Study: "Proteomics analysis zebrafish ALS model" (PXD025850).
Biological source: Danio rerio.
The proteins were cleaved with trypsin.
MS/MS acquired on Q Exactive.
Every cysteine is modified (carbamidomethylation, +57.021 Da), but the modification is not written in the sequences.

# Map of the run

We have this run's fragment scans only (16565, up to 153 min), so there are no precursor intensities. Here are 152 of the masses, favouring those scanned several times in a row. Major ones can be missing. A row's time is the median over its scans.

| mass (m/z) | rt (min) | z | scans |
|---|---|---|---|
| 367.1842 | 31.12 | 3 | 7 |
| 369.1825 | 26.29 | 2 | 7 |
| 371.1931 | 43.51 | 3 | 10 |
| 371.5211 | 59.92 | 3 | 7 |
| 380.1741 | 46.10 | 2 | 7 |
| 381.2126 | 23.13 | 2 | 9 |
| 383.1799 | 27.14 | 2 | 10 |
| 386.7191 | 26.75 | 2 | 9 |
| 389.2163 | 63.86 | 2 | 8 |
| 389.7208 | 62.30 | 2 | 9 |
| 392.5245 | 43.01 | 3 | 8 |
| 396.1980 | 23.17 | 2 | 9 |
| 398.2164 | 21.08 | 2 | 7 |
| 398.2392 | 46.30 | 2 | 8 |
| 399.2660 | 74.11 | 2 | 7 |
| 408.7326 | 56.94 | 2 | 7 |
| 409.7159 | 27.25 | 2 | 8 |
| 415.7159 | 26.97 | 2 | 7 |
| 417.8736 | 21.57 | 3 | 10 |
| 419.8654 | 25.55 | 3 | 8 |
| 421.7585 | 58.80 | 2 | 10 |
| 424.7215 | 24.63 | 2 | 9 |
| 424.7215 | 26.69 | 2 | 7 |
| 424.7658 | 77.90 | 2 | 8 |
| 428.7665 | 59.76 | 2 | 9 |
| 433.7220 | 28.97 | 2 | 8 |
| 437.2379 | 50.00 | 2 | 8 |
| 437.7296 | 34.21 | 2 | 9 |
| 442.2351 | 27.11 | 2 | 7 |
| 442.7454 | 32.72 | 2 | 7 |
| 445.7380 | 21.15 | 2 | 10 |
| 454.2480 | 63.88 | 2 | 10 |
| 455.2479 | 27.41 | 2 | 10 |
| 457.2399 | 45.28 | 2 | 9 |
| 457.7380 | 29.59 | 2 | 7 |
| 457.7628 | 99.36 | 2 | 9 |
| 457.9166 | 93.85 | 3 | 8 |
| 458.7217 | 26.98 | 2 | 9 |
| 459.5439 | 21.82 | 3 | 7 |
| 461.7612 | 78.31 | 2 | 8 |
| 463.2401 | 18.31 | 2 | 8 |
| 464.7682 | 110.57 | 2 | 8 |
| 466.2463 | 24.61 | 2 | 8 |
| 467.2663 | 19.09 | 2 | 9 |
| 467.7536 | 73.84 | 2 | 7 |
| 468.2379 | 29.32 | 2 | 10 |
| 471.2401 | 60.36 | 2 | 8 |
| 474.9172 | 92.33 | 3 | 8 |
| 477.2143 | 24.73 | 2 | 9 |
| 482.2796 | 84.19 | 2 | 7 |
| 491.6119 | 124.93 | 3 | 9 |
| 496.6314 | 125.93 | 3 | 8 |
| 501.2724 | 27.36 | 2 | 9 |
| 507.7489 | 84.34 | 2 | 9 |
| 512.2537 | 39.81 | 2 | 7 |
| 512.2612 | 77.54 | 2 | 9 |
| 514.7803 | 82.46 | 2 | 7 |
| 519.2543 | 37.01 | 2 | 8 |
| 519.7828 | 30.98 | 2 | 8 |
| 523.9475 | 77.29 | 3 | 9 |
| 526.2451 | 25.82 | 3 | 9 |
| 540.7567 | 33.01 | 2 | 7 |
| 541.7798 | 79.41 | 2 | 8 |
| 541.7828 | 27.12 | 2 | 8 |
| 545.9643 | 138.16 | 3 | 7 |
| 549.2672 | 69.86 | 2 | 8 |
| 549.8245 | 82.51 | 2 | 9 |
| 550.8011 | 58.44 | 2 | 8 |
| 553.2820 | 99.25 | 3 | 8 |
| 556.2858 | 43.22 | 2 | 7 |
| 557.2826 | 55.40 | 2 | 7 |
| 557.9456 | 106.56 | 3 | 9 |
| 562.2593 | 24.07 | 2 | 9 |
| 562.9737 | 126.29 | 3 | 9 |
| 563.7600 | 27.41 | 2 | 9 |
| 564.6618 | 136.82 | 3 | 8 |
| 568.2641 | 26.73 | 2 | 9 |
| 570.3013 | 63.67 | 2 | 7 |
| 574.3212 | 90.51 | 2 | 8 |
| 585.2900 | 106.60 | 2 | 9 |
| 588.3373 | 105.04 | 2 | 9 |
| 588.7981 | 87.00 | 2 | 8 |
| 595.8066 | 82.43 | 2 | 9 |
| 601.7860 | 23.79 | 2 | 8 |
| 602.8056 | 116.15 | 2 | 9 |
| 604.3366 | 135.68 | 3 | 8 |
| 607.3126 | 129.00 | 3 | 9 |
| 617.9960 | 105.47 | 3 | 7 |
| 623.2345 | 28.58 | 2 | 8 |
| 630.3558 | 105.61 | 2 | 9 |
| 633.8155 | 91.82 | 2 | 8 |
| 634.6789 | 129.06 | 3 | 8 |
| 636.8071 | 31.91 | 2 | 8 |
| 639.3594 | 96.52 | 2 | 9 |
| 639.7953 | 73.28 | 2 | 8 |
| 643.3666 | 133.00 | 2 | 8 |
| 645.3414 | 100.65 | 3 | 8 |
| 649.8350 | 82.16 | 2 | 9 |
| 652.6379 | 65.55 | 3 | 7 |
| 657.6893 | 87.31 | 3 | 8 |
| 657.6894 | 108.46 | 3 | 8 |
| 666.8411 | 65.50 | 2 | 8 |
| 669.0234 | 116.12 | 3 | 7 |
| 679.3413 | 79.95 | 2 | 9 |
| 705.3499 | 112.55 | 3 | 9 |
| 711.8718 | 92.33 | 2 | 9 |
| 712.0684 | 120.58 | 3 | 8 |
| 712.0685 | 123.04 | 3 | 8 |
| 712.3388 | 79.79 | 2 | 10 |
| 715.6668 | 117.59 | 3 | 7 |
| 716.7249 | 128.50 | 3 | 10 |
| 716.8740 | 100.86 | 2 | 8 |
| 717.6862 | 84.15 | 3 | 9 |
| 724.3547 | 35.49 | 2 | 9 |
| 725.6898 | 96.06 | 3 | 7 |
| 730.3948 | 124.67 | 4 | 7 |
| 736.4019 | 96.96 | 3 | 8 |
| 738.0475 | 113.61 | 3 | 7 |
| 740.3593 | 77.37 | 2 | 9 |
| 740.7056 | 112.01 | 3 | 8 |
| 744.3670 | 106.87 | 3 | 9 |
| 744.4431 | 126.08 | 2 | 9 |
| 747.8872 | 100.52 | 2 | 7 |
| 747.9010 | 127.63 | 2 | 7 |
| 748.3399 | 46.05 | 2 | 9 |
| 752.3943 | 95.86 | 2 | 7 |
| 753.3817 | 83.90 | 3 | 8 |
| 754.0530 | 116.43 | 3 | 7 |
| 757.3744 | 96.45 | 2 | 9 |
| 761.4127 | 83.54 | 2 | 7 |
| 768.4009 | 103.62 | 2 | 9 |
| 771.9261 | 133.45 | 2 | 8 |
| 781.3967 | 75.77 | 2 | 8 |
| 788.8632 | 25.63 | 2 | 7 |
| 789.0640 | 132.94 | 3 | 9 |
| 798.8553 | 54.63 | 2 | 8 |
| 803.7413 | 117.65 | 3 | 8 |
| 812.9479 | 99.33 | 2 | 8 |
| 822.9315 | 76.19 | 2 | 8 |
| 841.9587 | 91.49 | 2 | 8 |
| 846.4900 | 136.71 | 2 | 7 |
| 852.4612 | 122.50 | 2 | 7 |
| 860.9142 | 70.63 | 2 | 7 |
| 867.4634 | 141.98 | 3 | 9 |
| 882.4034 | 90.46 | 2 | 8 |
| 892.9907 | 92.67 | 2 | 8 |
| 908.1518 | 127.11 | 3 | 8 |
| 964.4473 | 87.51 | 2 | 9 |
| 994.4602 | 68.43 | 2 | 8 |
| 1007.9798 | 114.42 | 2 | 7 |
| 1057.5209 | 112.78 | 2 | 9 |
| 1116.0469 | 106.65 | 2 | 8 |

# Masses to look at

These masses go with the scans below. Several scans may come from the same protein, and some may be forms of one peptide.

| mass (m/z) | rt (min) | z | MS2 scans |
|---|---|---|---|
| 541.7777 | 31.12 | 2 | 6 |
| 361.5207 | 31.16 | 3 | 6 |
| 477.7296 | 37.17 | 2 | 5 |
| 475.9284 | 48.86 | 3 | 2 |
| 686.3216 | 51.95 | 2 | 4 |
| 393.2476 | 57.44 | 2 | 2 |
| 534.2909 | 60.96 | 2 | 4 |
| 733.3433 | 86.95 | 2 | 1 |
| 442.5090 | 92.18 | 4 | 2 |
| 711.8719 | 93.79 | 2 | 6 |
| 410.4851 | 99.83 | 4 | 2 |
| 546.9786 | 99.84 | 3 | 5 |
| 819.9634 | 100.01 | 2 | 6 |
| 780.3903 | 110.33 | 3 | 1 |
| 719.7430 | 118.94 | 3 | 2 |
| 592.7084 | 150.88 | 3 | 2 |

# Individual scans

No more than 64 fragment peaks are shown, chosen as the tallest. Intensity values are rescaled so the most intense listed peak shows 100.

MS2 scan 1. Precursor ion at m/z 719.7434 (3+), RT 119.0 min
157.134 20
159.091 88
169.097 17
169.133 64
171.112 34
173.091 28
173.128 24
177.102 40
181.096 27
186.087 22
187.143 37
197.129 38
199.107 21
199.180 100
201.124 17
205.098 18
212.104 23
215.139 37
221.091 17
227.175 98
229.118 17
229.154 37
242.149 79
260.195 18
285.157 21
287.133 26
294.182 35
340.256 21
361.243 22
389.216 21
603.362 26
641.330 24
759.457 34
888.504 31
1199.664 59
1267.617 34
Ranked matches:
#1 AGLFLTGQVAPTLEGVEITIK (highly likely)
Source protein: BOS complex subunit NOMO1 (nomo, X1WEJ6)
Identified fragments:
ion	m/z
b3	242.149
y4-NH3++	229.154
y7	759.457
y8	888.504
y5	603.362
internal TGQ	287.133
y3	361.243
internal GQV	285.157
b4	389.216
y2	260.195

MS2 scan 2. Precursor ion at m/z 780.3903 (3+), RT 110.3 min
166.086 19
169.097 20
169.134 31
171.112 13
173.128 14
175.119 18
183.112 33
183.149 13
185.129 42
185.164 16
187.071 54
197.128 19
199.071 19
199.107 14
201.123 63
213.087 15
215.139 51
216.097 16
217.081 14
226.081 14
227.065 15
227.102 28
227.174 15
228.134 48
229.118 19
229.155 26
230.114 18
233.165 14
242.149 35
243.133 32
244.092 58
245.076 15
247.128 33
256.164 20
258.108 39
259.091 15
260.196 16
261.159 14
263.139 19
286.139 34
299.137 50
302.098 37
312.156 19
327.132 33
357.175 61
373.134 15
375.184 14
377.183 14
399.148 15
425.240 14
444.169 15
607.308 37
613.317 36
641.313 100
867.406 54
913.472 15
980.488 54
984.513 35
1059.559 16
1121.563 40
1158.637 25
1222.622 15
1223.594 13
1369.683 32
Ranked matches:
#1 AGEDAVLQSVFTHAGGQYTFLK (highly likely)
Source protein: BOS complex subunit NOMO1 (nomo, X1WEJ6)
Identified fragments:
ion	m/z
y10	1121.563
b3	258.108
y9	984.513
y12	1369.683
a3	230.114
y2	260.196
y8	913.472
b4	373.134
b5	444.169
y11	1222.622

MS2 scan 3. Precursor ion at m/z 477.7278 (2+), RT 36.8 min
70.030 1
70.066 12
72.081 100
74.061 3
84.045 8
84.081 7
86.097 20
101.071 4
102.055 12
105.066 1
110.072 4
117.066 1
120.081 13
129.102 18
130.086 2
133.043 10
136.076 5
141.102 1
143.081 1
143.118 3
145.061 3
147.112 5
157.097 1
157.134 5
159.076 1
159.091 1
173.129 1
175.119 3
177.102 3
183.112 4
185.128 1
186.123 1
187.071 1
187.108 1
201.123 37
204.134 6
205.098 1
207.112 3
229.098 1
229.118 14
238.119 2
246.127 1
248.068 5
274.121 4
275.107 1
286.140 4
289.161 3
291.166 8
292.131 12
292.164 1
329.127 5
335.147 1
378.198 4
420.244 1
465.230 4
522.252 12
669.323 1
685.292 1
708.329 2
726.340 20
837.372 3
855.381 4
Ranked matches:
#1 VEGFGSSSGK (almost certain)
Source protein: Peptidyl-prolyl cis-trans isomerase (ppiaa, A0A8M1PHT1)
Identified fragments:
ion	m/z
imm V	72.081
a2	201.123
y8	726.340
y1-H2O	129.102
b2	229.118
imm F	120.081
internal FGS	292.131
y6	522.252
imm E	102.055
imm E-H2O	84.045
y3	291.166
imm K-NH3	84.081
y2	204.134
y1	147.112
internal FGS-H2O	274.121
y5	465.230
y9	855.381
b3	286.140
y4	378.198
y9-H2O	837.372
internal GS	145.061
internal GF-CO	177.102
y8-H2O	708.329
y1-NH3	130.086
internal GS-CO	117.066
y2-H2O	186.123
internal EG	187.071
y7	669.323
internal GF	205.098
internal EG-CO	159.076
y2-NH3	187.108

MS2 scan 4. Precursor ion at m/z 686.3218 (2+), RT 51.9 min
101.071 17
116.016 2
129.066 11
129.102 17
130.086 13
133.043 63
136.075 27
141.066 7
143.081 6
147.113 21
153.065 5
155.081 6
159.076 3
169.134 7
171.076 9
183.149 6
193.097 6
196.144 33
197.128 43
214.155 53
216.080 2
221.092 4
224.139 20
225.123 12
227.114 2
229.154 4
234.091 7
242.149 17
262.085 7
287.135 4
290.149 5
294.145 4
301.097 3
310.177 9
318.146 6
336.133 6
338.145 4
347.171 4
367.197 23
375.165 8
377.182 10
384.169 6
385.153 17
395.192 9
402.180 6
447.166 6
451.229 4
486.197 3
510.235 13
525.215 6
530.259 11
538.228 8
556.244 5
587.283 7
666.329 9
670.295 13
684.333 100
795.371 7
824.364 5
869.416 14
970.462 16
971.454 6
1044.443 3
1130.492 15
Ranked matches:
#1 QLCTGQPGYGYK (almost certain)
Source protein: Peptidyl-prolyl cis-trans isomerase (ppiaa, A0A8M1PHT1)
Identified fragments:
ion	m/z
y6	684.333
imm C(cam)	133.043
a2	214.155
imm Y	136.075
y3	367.197
y1	147.113
b2-H2O	224.139
b3-NH3	385.153
b2	242.149
y1-H2O	129.102
a1	101.071
y9	970.462
y10	1130.492
y8	869.416
y1-NH3	130.086
b6-H2O	670.295
b2-NH3	225.123
y4	530.259
y2	310.177
internal PGYG	375.165
internal PGYGY	538.228
internal CT-CO	234.091
internal CT	262.085
y7-NH3	795.371
internal TG-H2O	141.066
y5	587.283
internal PGY	318.146
internal GY-CO	193.097
b3-H2O	384.169
internal PG	155.081
b3	402.180
internal CTGQ	447.166
b8-H2O	824.364
internal GY	221.092
internal TGQ	287.135
internal TG	159.076
b4-NH3	486.197

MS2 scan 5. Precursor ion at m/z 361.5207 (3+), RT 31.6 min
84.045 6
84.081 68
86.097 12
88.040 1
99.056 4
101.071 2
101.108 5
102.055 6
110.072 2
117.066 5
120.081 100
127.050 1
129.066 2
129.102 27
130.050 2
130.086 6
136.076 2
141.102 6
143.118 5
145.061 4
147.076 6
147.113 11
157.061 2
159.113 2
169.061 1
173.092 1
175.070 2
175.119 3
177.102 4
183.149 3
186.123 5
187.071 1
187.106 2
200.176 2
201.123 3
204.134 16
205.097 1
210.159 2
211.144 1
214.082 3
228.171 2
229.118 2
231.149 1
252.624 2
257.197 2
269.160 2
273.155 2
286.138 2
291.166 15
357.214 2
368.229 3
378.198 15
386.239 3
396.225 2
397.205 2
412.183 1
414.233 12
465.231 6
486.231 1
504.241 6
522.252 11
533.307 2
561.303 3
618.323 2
Compared with scan 3, this peptide measures about 128.10 Da heavier. Shared peaks include scan 3's y1, y2, y3, y4, y5 and y6. Moved by the same mass: scan 3's b2 to 357.214 (b3 here), b3 to 414.233 (b4 here).
Ranked matches:
#1 KVEGFGSSSGK (almost certain)
Source protein: Peptidyl-prolyl cis-trans isomerase (ppiaa, A0A8M1PHT1)
Identified fragments:
ion	m/z
imm F	120.081
imm K-NH3	84.081
y1-H2O	129.102
y2	204.134
y4	378.198
y3	291.166
b4	414.233
y6	522.252
y1	147.113
y5	465.231
y1-NH3	130.086
imm E	102.055
y6-H2O	504.241
imm E-H2O	84.045
internal SS-CO	147.076
y2-H2O	186.123
internal GS-CO	117.066
a1	101.108
internal GS	145.061
internal GF-CO	177.102
a4	386.239
b5	561.303
internal VE-CO	201.123
internal SS	175.070
b4-NH3	397.205
b2-H2O	210.159
internal SS-H2O	157.061
b4-H2O	396.225
b3	357.214
y2-NH3	187.106
internal VEG	286.138
b6	618.323
a5	533.307
y6-H2O++	252.624
a2	200.176
internal VE	229.118
b2	228.171
y3-H2O	273.155
b2-NH3	211.144
internal EG-H2O	169.061
internal GF	205.097
internal EG	187.071
internal GS-H2O	127.050

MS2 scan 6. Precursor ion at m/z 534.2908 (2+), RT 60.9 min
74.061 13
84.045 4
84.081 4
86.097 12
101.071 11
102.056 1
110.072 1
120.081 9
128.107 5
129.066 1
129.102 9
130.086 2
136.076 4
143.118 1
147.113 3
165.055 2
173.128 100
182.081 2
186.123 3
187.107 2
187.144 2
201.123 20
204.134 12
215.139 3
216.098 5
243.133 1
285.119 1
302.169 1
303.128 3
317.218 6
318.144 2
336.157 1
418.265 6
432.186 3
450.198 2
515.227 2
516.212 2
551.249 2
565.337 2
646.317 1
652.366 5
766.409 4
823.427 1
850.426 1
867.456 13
Ranked matches:
#1 TVTNSFTIGK (almost certain)
Source protein: Fatty acid-binding protein 10-A, liver basic (fabp10a, Q9I8L5)
Identified fragments:
ion	m/z
a2	173.128
b2	201.123
y8	867.456
a1	74.061
y2	204.134
imm L/I	86.097
y1-H2O	129.102
imm F	120.081
y3	317.218
y4	418.265
y6	652.366
internal TN	216.098
y7	766.409
imm K-NH3	84.081
y1	147.113
internal TI	215.139
internal TNS	303.128
y2-H2O	186.123
y5	565.337
internal TI-CO	187.144
y1-NH3	130.086
internal SFT-H2O	318.144
internal TNSF	450.198
y2-NH3	187.107
internal TNS-H2O	285.119
y8-NH3	850.426
internal SFT	336.157
b3	302.169

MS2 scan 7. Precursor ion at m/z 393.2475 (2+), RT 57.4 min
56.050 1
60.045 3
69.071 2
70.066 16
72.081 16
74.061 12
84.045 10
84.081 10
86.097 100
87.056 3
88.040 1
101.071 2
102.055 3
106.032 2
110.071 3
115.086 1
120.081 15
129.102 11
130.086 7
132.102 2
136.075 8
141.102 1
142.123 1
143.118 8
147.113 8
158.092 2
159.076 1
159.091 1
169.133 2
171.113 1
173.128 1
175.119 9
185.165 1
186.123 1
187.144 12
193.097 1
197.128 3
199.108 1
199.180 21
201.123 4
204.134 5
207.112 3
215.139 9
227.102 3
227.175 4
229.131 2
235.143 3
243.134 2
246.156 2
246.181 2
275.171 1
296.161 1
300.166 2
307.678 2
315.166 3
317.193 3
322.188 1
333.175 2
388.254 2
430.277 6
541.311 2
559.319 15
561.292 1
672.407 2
Ranked matches:
#1 LLEIAAR (about even)
#2 LIEIAAR (about even)
Leucine and isoleucine cannot be told apart here.
Source protein: BOS complex subunit NOMO1 (nomo, X1WEJ6)
Identified fragments, taking the likeliest candidate:
ion	m/z
imm L/I	86.097
a2	199.180
y5	559.319
imm E-H2O	84.045
y1	175.119
internal LE-CO	215.139
y4	430.277
b2	227.175
imm E	102.055
y3	317.193
internal LE	243.134
y1-NH3	158.092
y3-NH3	300.166
y2-NH3	229.131
y2	246.156
y5-H2O	541.311
y6	672.407

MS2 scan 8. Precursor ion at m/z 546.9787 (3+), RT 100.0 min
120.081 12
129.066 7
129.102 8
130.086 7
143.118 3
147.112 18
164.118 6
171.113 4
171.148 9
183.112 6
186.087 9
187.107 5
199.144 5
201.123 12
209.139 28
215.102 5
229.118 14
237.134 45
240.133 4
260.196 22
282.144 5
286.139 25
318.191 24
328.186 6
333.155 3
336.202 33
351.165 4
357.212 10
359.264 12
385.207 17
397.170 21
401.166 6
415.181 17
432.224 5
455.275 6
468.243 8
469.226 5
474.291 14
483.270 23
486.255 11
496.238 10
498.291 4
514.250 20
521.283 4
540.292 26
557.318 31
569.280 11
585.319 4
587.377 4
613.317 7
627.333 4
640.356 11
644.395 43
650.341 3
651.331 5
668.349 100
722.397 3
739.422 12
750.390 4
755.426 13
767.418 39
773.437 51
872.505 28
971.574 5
Ranked matches:
#1 HVVFGQVVEGLDVIK (almost certain)
Source protein: Peptidyl-prolyl cis-trans isomerase (ppiaa, A0A8M1PHT1)
Identified fragments:
ion	m/z
b6	668.349
y7	773.437
b2	237.134
y6	644.395
b7	767.418
b3	336.202
y8	872.505
a2	209.139
b5	540.292
internal VEG	286.139
b3-H2O	318.191
b4	483.270
y2	260.196
y1	147.112
internal EGLD	415.181
internal VVEG	385.207
internal VE	229.118
y4	474.291
y7-H2O	755.426
imm F	120.081
internal VE-CO	201.123
a7	739.422
y3	359.264
a6	640.356
internal VV-CO	171.148
internal GQ	186.087
y1-H2O	129.102
y1-NH3	130.086
internal VVE	328.186
a4	455.275
internal DV-CO	187.107
internal DV	215.102
y9	971.574
internal VFGQ	432.224
internal VV	199.144
y5	587.377
internal GL	171.113
b7-NH3	750.390
internal GL-CO	143.118
internal FGQ	333.155
b6-H2O	650.341

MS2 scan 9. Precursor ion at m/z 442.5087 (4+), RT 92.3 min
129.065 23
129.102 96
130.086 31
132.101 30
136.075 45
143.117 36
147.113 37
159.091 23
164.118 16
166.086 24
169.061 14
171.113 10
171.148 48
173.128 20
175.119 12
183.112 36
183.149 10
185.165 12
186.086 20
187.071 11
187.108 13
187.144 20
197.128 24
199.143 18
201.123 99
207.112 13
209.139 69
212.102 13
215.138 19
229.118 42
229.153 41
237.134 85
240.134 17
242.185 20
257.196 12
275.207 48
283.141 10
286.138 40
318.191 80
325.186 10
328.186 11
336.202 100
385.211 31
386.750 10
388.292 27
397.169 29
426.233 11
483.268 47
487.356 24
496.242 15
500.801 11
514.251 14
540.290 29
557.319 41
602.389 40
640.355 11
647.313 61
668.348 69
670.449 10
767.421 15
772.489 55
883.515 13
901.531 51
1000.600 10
Against scan 8, the neutral mass is about 128.09 Da heavier. Recurring here: scan 8's b2, b3, b4, b5, b6, b7 and y1. Moved by the same mass: scan 8's y2 to 388.292 (y3 here), y3 to 487.356 (y4 here), y4 to 602.389 (y5 here), y6 to 772.489 (y7 here), y7 to 901.531 (y8 here).
Ranked matches:
#1 HVVFGQVVEGLDVIKK (almost certain)
Source protein: Peptidyl-prolyl cis-trans isomerase (ppiaa, A0A8M1PHT1)
Identified fragments:
ion	m/z
b3	336.202
internal VE-CO	201.123
y1-H2O	129.102
b2	237.134
b3-H2O	318.191
a2	209.139
b6	668.348
y7	772.489
y8	901.531
internal VV-CO	171.148
y2	275.207
b4	483.268
internal VE	229.118
internal VEG	286.138
y5	602.389
y1	147.113
internal GL-CO	143.117
y1-NH3	130.086
b5	540.290
y3	388.292
y4	487.356
internal GQ	186.086
internal IK	242.185
internal VV	199.143
b7	767.421
internal EG-H2O	169.061
y8-H2O	883.515
y2-H2O	257.196
a6	640.355
internal EG	187.071
y9++	500.801
internal VVE	328.186
y7++	386.750
internal GL	171.113
y9	1000.600

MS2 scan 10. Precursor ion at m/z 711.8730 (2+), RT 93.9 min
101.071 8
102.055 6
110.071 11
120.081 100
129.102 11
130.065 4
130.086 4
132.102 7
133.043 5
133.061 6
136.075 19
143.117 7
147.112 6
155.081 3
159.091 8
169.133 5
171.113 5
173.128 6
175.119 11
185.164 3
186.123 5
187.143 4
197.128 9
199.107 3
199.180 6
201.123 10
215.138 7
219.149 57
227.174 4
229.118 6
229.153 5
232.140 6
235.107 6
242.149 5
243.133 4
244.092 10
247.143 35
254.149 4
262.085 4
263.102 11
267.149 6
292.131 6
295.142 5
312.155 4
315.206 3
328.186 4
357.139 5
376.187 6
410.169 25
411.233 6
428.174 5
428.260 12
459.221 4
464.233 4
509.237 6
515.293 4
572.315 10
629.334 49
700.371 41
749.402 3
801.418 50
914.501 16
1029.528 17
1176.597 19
Ranked matches:
#1 VFFDLTAGGSPVGR (almost certain)
Source protein: Peptidyl-prolyl cis-trans isomerase (ppiaa, A0A8M1PHT1)
Identified fragments:
ion	m/z
imm F	120.081
a2	219.149
y9	801.418
y7	629.334
y8	700.371
b2	247.143
internal FFD	410.169
y12	1176.597
y11	1029.528
y10	914.501
y4	428.260
internal FD	263.102
y1	175.119
internal DL-CO	201.123
y6	572.315
internal PV	197.128
internal LT	215.138
b4	509.237
internal FF-CO	267.149
internal DL	229.118
y2	232.140
y4-NH3	411.233
internal FDL	376.187
internal FD-CO	235.107
internal FF	295.142
internal PV-CO	169.133
internal PVG	254.149
y5	515.293
internal LT-CO	187.143

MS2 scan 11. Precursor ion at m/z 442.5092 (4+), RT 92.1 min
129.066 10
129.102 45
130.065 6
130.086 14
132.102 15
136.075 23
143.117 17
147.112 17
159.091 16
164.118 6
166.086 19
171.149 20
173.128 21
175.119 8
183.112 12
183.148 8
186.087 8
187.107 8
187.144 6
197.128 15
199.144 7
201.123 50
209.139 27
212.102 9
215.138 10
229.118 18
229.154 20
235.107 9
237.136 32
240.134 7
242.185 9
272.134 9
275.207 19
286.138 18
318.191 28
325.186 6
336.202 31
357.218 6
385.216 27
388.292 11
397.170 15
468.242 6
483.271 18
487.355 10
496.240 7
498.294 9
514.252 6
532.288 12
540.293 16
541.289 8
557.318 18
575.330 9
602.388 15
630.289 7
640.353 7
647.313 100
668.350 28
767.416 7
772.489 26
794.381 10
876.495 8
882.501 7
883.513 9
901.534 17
Same precursor as scan 9 and at about the same time. The peaks in common include scan 9's b7, y1, y2, y3, y4, y5, y7 and y8.
Ranked matches:
#1 HVVFGQVVEGLDVIKK (almost certain)
Source protein: Peptidyl-prolyl cis-trans isomerase (ppiaa, A0A8M1PHT1)
Identified fragments:
ion	m/z
y1-H2O	129.102
b2	237.136
b3	336.202
b6	668.350
b3-H2O	318.191
a2	209.139
y7	772.489
y2	275.207
b4	483.271
internal VEG	286.138
y1	147.112
y8	901.534
b5	540.293
y5	602.388
y1-NH3	130.086
y3	388.292
y4	487.355
y8-H2O	883.513
a6	640.353
b7	767.416

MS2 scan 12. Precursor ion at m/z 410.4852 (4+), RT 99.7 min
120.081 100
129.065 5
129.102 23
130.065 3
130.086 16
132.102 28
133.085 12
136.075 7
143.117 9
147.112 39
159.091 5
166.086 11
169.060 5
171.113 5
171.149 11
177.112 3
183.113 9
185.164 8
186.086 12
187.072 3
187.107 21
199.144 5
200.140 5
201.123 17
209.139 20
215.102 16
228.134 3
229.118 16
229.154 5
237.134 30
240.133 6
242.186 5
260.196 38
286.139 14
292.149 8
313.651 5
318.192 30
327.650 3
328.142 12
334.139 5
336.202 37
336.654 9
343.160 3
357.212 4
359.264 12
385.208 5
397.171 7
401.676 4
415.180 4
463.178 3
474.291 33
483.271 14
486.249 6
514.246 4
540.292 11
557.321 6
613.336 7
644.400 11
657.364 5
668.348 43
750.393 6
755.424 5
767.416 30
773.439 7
Same neutral mass as scan 8, in a different charge state and at about the same time. Shared peaks include that scan's b6, b7, y1, y2, y3, y4, y6 and y7.
Ranked matches:
#1 HVVFGQVVEGLDVIK (almost certain)
Source protein: Peptidyl-prolyl cis-trans isomerase (ppiaa, A0A8M1PHT1)
Identified fragments:
ion	m/z
imm F	120.081
b6	668.348
y1	147.112
y2	260.196
b3	336.202
y4	474.291
b7	767.416
b3-H2O	318.192
b2	237.134
y1-H2O	129.102
internal DV-CO	187.107
a2	209.139
internal VE-CO	201.123
y1-NH3	130.086
internal DV	215.102
internal VE	229.118
b4	483.271
internal VEG	286.139
y3	359.264
internal GQ	186.086
y6	644.400
internal VV-CO	171.149
b5	540.292
internal GL-CO	143.117
y7	773.439
b7-NH3	750.393
y7-H2O	755.424
internal QV-CO	200.140
internal VVEG	385.208
internal GL	171.113
y2-H2O	242.186
internal EG-H2O	169.060
internal VV	199.144
internal EGLD	415.180
internal EG	187.072
internal QV	228.134

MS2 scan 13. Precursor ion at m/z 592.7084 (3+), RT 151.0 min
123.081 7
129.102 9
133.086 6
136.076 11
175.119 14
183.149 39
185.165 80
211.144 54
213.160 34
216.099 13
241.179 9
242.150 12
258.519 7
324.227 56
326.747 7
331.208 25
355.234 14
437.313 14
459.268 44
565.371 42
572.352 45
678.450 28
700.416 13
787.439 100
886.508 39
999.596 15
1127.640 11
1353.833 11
Ranked matches:
#1 VIPLLLQLVSQIQGVR (almost certain)
Source protein: BOS complex subunit NOMO1 (nomo, X1WEJ6)
Identified fragments:
ion	m/z
y7	787.439
a2	185.165
internal IPL	324.227
internal IP	211.144
y5	572.352
y4	459.268
internal PLLLQ	565.371
y8	886.508
internal IP-CO	183.149
b2	213.160
y3	331.208
y9	999.596
internal LLQ	355.234
internal IPLL	437.313
y1	175.119
y6	700.416
internal SQ	216.099
internal LQ	242.150
y10	1127.640
y12	1353.833

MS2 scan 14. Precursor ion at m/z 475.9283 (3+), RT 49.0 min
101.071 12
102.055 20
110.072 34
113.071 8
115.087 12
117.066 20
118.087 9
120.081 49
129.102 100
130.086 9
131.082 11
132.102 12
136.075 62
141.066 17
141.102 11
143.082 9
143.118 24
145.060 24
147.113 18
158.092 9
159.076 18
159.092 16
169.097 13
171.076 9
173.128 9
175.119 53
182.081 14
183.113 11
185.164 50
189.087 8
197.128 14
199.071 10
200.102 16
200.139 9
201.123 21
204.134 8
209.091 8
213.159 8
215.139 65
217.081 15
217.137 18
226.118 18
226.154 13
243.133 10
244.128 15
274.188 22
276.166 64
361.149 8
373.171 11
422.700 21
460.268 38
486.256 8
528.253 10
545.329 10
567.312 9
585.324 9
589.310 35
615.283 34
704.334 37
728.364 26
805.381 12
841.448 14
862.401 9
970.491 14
Ranked matches:
#1 LVDKEIISHDTR (almost certain)
Source protein: NADH-cytochrome b5 reductase (cyb5r1, Q7ZVF8)
Identified fragments:
ion	m/z
y2	276.166
y1	175.119
a2	185.164
y5	615.283
imm H	110.072
y6	728.364
imm E	102.055
y8	970.491
y7	841.448
internal DKE	373.171
y4	528.253
b5-H2O	567.312
b5	585.324
y1-NH3	158.092
internal DKEI	486.256
b2	213.159
Probable co-eluting peptide: SGTDEWVR (2+), giving b2 145.060, y2 274.188, y3 460.268, y4 589.310, y5 704.334, y6 805.381, y7 862.401

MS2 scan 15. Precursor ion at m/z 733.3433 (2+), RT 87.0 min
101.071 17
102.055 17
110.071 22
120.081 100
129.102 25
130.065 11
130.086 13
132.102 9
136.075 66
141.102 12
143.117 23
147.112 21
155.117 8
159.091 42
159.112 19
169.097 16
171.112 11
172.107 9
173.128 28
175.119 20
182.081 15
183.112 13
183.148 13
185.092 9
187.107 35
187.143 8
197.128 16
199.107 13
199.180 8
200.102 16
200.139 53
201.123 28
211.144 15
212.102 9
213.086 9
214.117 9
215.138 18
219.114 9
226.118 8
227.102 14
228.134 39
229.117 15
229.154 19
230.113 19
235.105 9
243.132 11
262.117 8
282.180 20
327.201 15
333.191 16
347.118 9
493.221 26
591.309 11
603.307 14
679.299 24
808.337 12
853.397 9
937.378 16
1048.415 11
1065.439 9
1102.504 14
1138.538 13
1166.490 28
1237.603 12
Ranked matches:
#1 VSITQEEWCWK (almost certain)
Source protein: BOS complex subunit NOMO1 (nomo, X1WEJ6)
Identified fragments:
ion	m/z
imm W	159.091
b2	187.107
y8	1166.490
y3	493.221
y1-H2O	129.102
y4	679.299
y1	147.112
b3-H2O	282.180
a2	159.112
imm E	102.055
imm Q	101.071
y6	937.378
b2-H2O	169.097
y2	333.191
y1-NH3	130.086
y5	808.337
y7-NH3	1048.415
y7	1065.439

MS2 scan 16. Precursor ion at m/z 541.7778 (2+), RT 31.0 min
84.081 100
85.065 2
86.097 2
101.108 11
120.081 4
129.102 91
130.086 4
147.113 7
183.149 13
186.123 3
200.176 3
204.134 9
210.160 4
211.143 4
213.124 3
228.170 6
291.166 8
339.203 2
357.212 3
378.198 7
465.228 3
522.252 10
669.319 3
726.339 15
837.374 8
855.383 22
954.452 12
Same neutral mass as scan 5, at another charge. Recurring here: scan 5's b2, b3, y1, y2, y3, y4, y5 and y6.
Ranked matches:
#1 KVEGFGSSSGK (almost certain)
Source protein: Peptidyl-prolyl cis-trans isomerase (ppiaa, A0A8M1PHT1)
Identified fragments:
ion	m/z
imm K-NH3	84.081
y1-H2O	129.102
y9	855.383
y8	726.339
y10	954.452
a1	101.108
y6	522.252
y2	204.134
y9-H2O	837.374
y3	291.166
y4	378.198
y1	147.113
b2	228.170
y1-NH3	130.086
b2-H2O	210.160
imm F	120.081
b2-NH3	211.143
y7	669.319
y5	465.228
y2-H2O	186.123
b3	357.212
a2	200.176
b3-H2O	339.203

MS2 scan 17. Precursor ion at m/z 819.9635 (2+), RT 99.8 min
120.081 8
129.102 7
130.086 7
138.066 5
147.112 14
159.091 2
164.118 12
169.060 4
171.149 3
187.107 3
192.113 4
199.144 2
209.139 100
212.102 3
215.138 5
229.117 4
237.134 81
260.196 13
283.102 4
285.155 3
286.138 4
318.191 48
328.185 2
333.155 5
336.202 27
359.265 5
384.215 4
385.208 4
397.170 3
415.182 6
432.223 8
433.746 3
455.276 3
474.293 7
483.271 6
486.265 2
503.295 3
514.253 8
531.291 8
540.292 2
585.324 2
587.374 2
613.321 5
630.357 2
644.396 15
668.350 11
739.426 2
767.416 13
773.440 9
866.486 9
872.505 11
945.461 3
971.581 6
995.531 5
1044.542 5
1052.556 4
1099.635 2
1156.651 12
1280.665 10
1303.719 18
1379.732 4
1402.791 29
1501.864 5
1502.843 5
Same neutral mass as scan 12, in a different charge state and at about the same time. The peaks in common include scan 12's b6, b7, y1, y2, y3, y4, y6 and y7.
Ranked matches:
#1 HVVFGQVVEGLDVIK (almost certain)
Source protein: Peptidyl-prolyl cis-trans isomerase (ppiaa, A0A8M1PHT1)
Identified fragments:
ion	m/z
a2	209.139
b2	237.134
b3-H2O	318.191
y13	1402.791
b3	336.202
y12	1303.719
y6	644.396
y1	147.112
y2	260.196
b7	767.416
y11	1156.651
b6	668.350
y8	872.505
b12	1280.665
b8	866.486
y7	773.440
imm F	120.081
internal VFGQ	432.223
y1-NH3	130.086
y1-H2O	129.102
y4	474.293
y9	971.581
internal EGLD	415.182
b4	483.271
y3	359.265
y14	1501.864
b9	995.531
internal FGQ	333.155
internal VEG	286.138
b13	1379.732
b10	1052.556
internal VE	229.117
internal VVEG	385.208
b7++	384.215
b8++	433.746
internal GQV	285.155
a4	455.276
internal VV-CO	171.149
y5	587.374
b5	540.292
internal VV	199.144
internal VVE	328.185
y10	1099.635
a7	739.426

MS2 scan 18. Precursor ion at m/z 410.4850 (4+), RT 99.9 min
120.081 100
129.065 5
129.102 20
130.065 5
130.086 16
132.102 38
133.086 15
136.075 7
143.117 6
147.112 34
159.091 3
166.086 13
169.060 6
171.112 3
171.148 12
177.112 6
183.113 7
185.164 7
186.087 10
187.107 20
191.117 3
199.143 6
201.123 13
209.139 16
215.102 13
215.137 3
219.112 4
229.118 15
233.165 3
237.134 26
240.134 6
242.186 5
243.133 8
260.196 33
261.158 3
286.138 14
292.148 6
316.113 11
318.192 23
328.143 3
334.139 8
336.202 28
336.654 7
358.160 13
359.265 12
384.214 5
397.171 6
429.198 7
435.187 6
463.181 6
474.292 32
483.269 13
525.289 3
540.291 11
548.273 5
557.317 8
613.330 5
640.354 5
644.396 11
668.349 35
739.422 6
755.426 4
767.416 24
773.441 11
Same precursor as scan 12 and at about the same time. The peaks in common include scan 12's b6, b7, y1, y2, y3, y4, y6 and y7.
Ranked matches:
#1 HVVFGQVVEGLDVIK (almost certain)
Source protein: Peptidyl-prolyl cis-trans isomerase (ppiaa, A0A8M1PHT1)
Identified fragments:
ion	m/z
imm F	120.081
b6	668.349
y1	147.112
y2	260.196
y4	474.292
b3	336.202
b2	237.134
b7	767.416
b3-H2O	318.192
y1-H2O	129.102
internal DV-CO	187.107
y1-NH3	130.086
a2	209.139
internal VE	229.118
internal VEG	286.138
internal VE-CO	201.123
b4	483.269
internal DV	215.102
y3	359.265
internal VV-CO	171.148
y7	773.441
b5	540.291
y6	644.396
internal GQ	186.087
a7	739.422
internal GL-CO	143.117
internal VV	199.143
b7++	384.214
y2-H2O	242.186
a6	640.354
y7-H2O	755.426
internal GL	171.112

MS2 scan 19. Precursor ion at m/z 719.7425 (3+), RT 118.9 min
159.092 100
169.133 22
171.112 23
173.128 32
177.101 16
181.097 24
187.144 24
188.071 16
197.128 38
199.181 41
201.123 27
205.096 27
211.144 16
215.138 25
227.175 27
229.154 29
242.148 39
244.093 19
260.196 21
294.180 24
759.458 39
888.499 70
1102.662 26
Same precursor as scan 1 and at about the same time. The peaks in common include scan 1's b3, y2, y7 and y8.
Ranked matches:
#1 AGLFLTGQVAPTLEGVEITIK (about even)
Source protein: BOS complex subunit NOMO1 (nomo, X1WEJ6), if the peptide is right
Identified fragments:
ion	m/z
y8	888.499
b3	242.148
y7	759.458
y4-NH3++	229.154
y2	260.196

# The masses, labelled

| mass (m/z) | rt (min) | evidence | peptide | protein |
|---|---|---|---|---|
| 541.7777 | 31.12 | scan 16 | KVEGFGSSSGK | ppiaa |
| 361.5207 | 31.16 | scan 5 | KVEGFGSSSGK | ppiaa |
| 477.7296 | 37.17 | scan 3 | VEGFGSSSGK | ppiaa |
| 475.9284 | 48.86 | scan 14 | LVDKEIISHDTR | cyb5r1 |
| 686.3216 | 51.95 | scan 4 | QLCTGQPGYGYK | ppiaa |
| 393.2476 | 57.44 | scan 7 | LLEIAAR (I or L uncertain) | nomo |
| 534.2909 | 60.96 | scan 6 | TVTNSFTIGK | fabp10a |
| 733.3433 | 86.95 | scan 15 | VSITQEEWCWK | nomo |
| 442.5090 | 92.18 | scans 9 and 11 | HVVFGQVVEGLDVIKK | ppiaa |
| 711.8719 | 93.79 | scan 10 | VFFDLTAGGSPVGR | ppiaa |
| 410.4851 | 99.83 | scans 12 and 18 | HVVFGQVVEGLDVIK | ppiaa |
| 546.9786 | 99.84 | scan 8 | HVVFGQVVEGLDVIK | ppiaa |
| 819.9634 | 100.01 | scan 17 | HVVFGQVVEGLDVIK | ppiaa |
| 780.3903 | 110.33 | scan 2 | AGEDAVLQSVFTHAGGQYTFLK | nomo |
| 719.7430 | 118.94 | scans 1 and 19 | AGLFLTGQVAPTLEGVEITIK | nomo |
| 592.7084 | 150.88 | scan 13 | VIPLLLQLVSQIQGVR | nomo |

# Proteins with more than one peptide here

- Scans 1, 2, 7, 13 and 15: 5 peptides of BOS complex subunit NOMO1 (nomo, X1WEJ6). These scans cover residues 145-166, 549-559, 703-709, 785-805 and 1166-1181 of its 1208 residues. Scan 19 may belong here too.
- Scans 3, 4, 5, 8, 9, 10, 11, 12, 16, 17 and 18: 6 peptides of Peptidyl-prolyl cis-trans isomerase (ppiaa, A0A8M1PHT1). These scans cover residues 6-19, 38-49 and 126-151 of its 164 residues.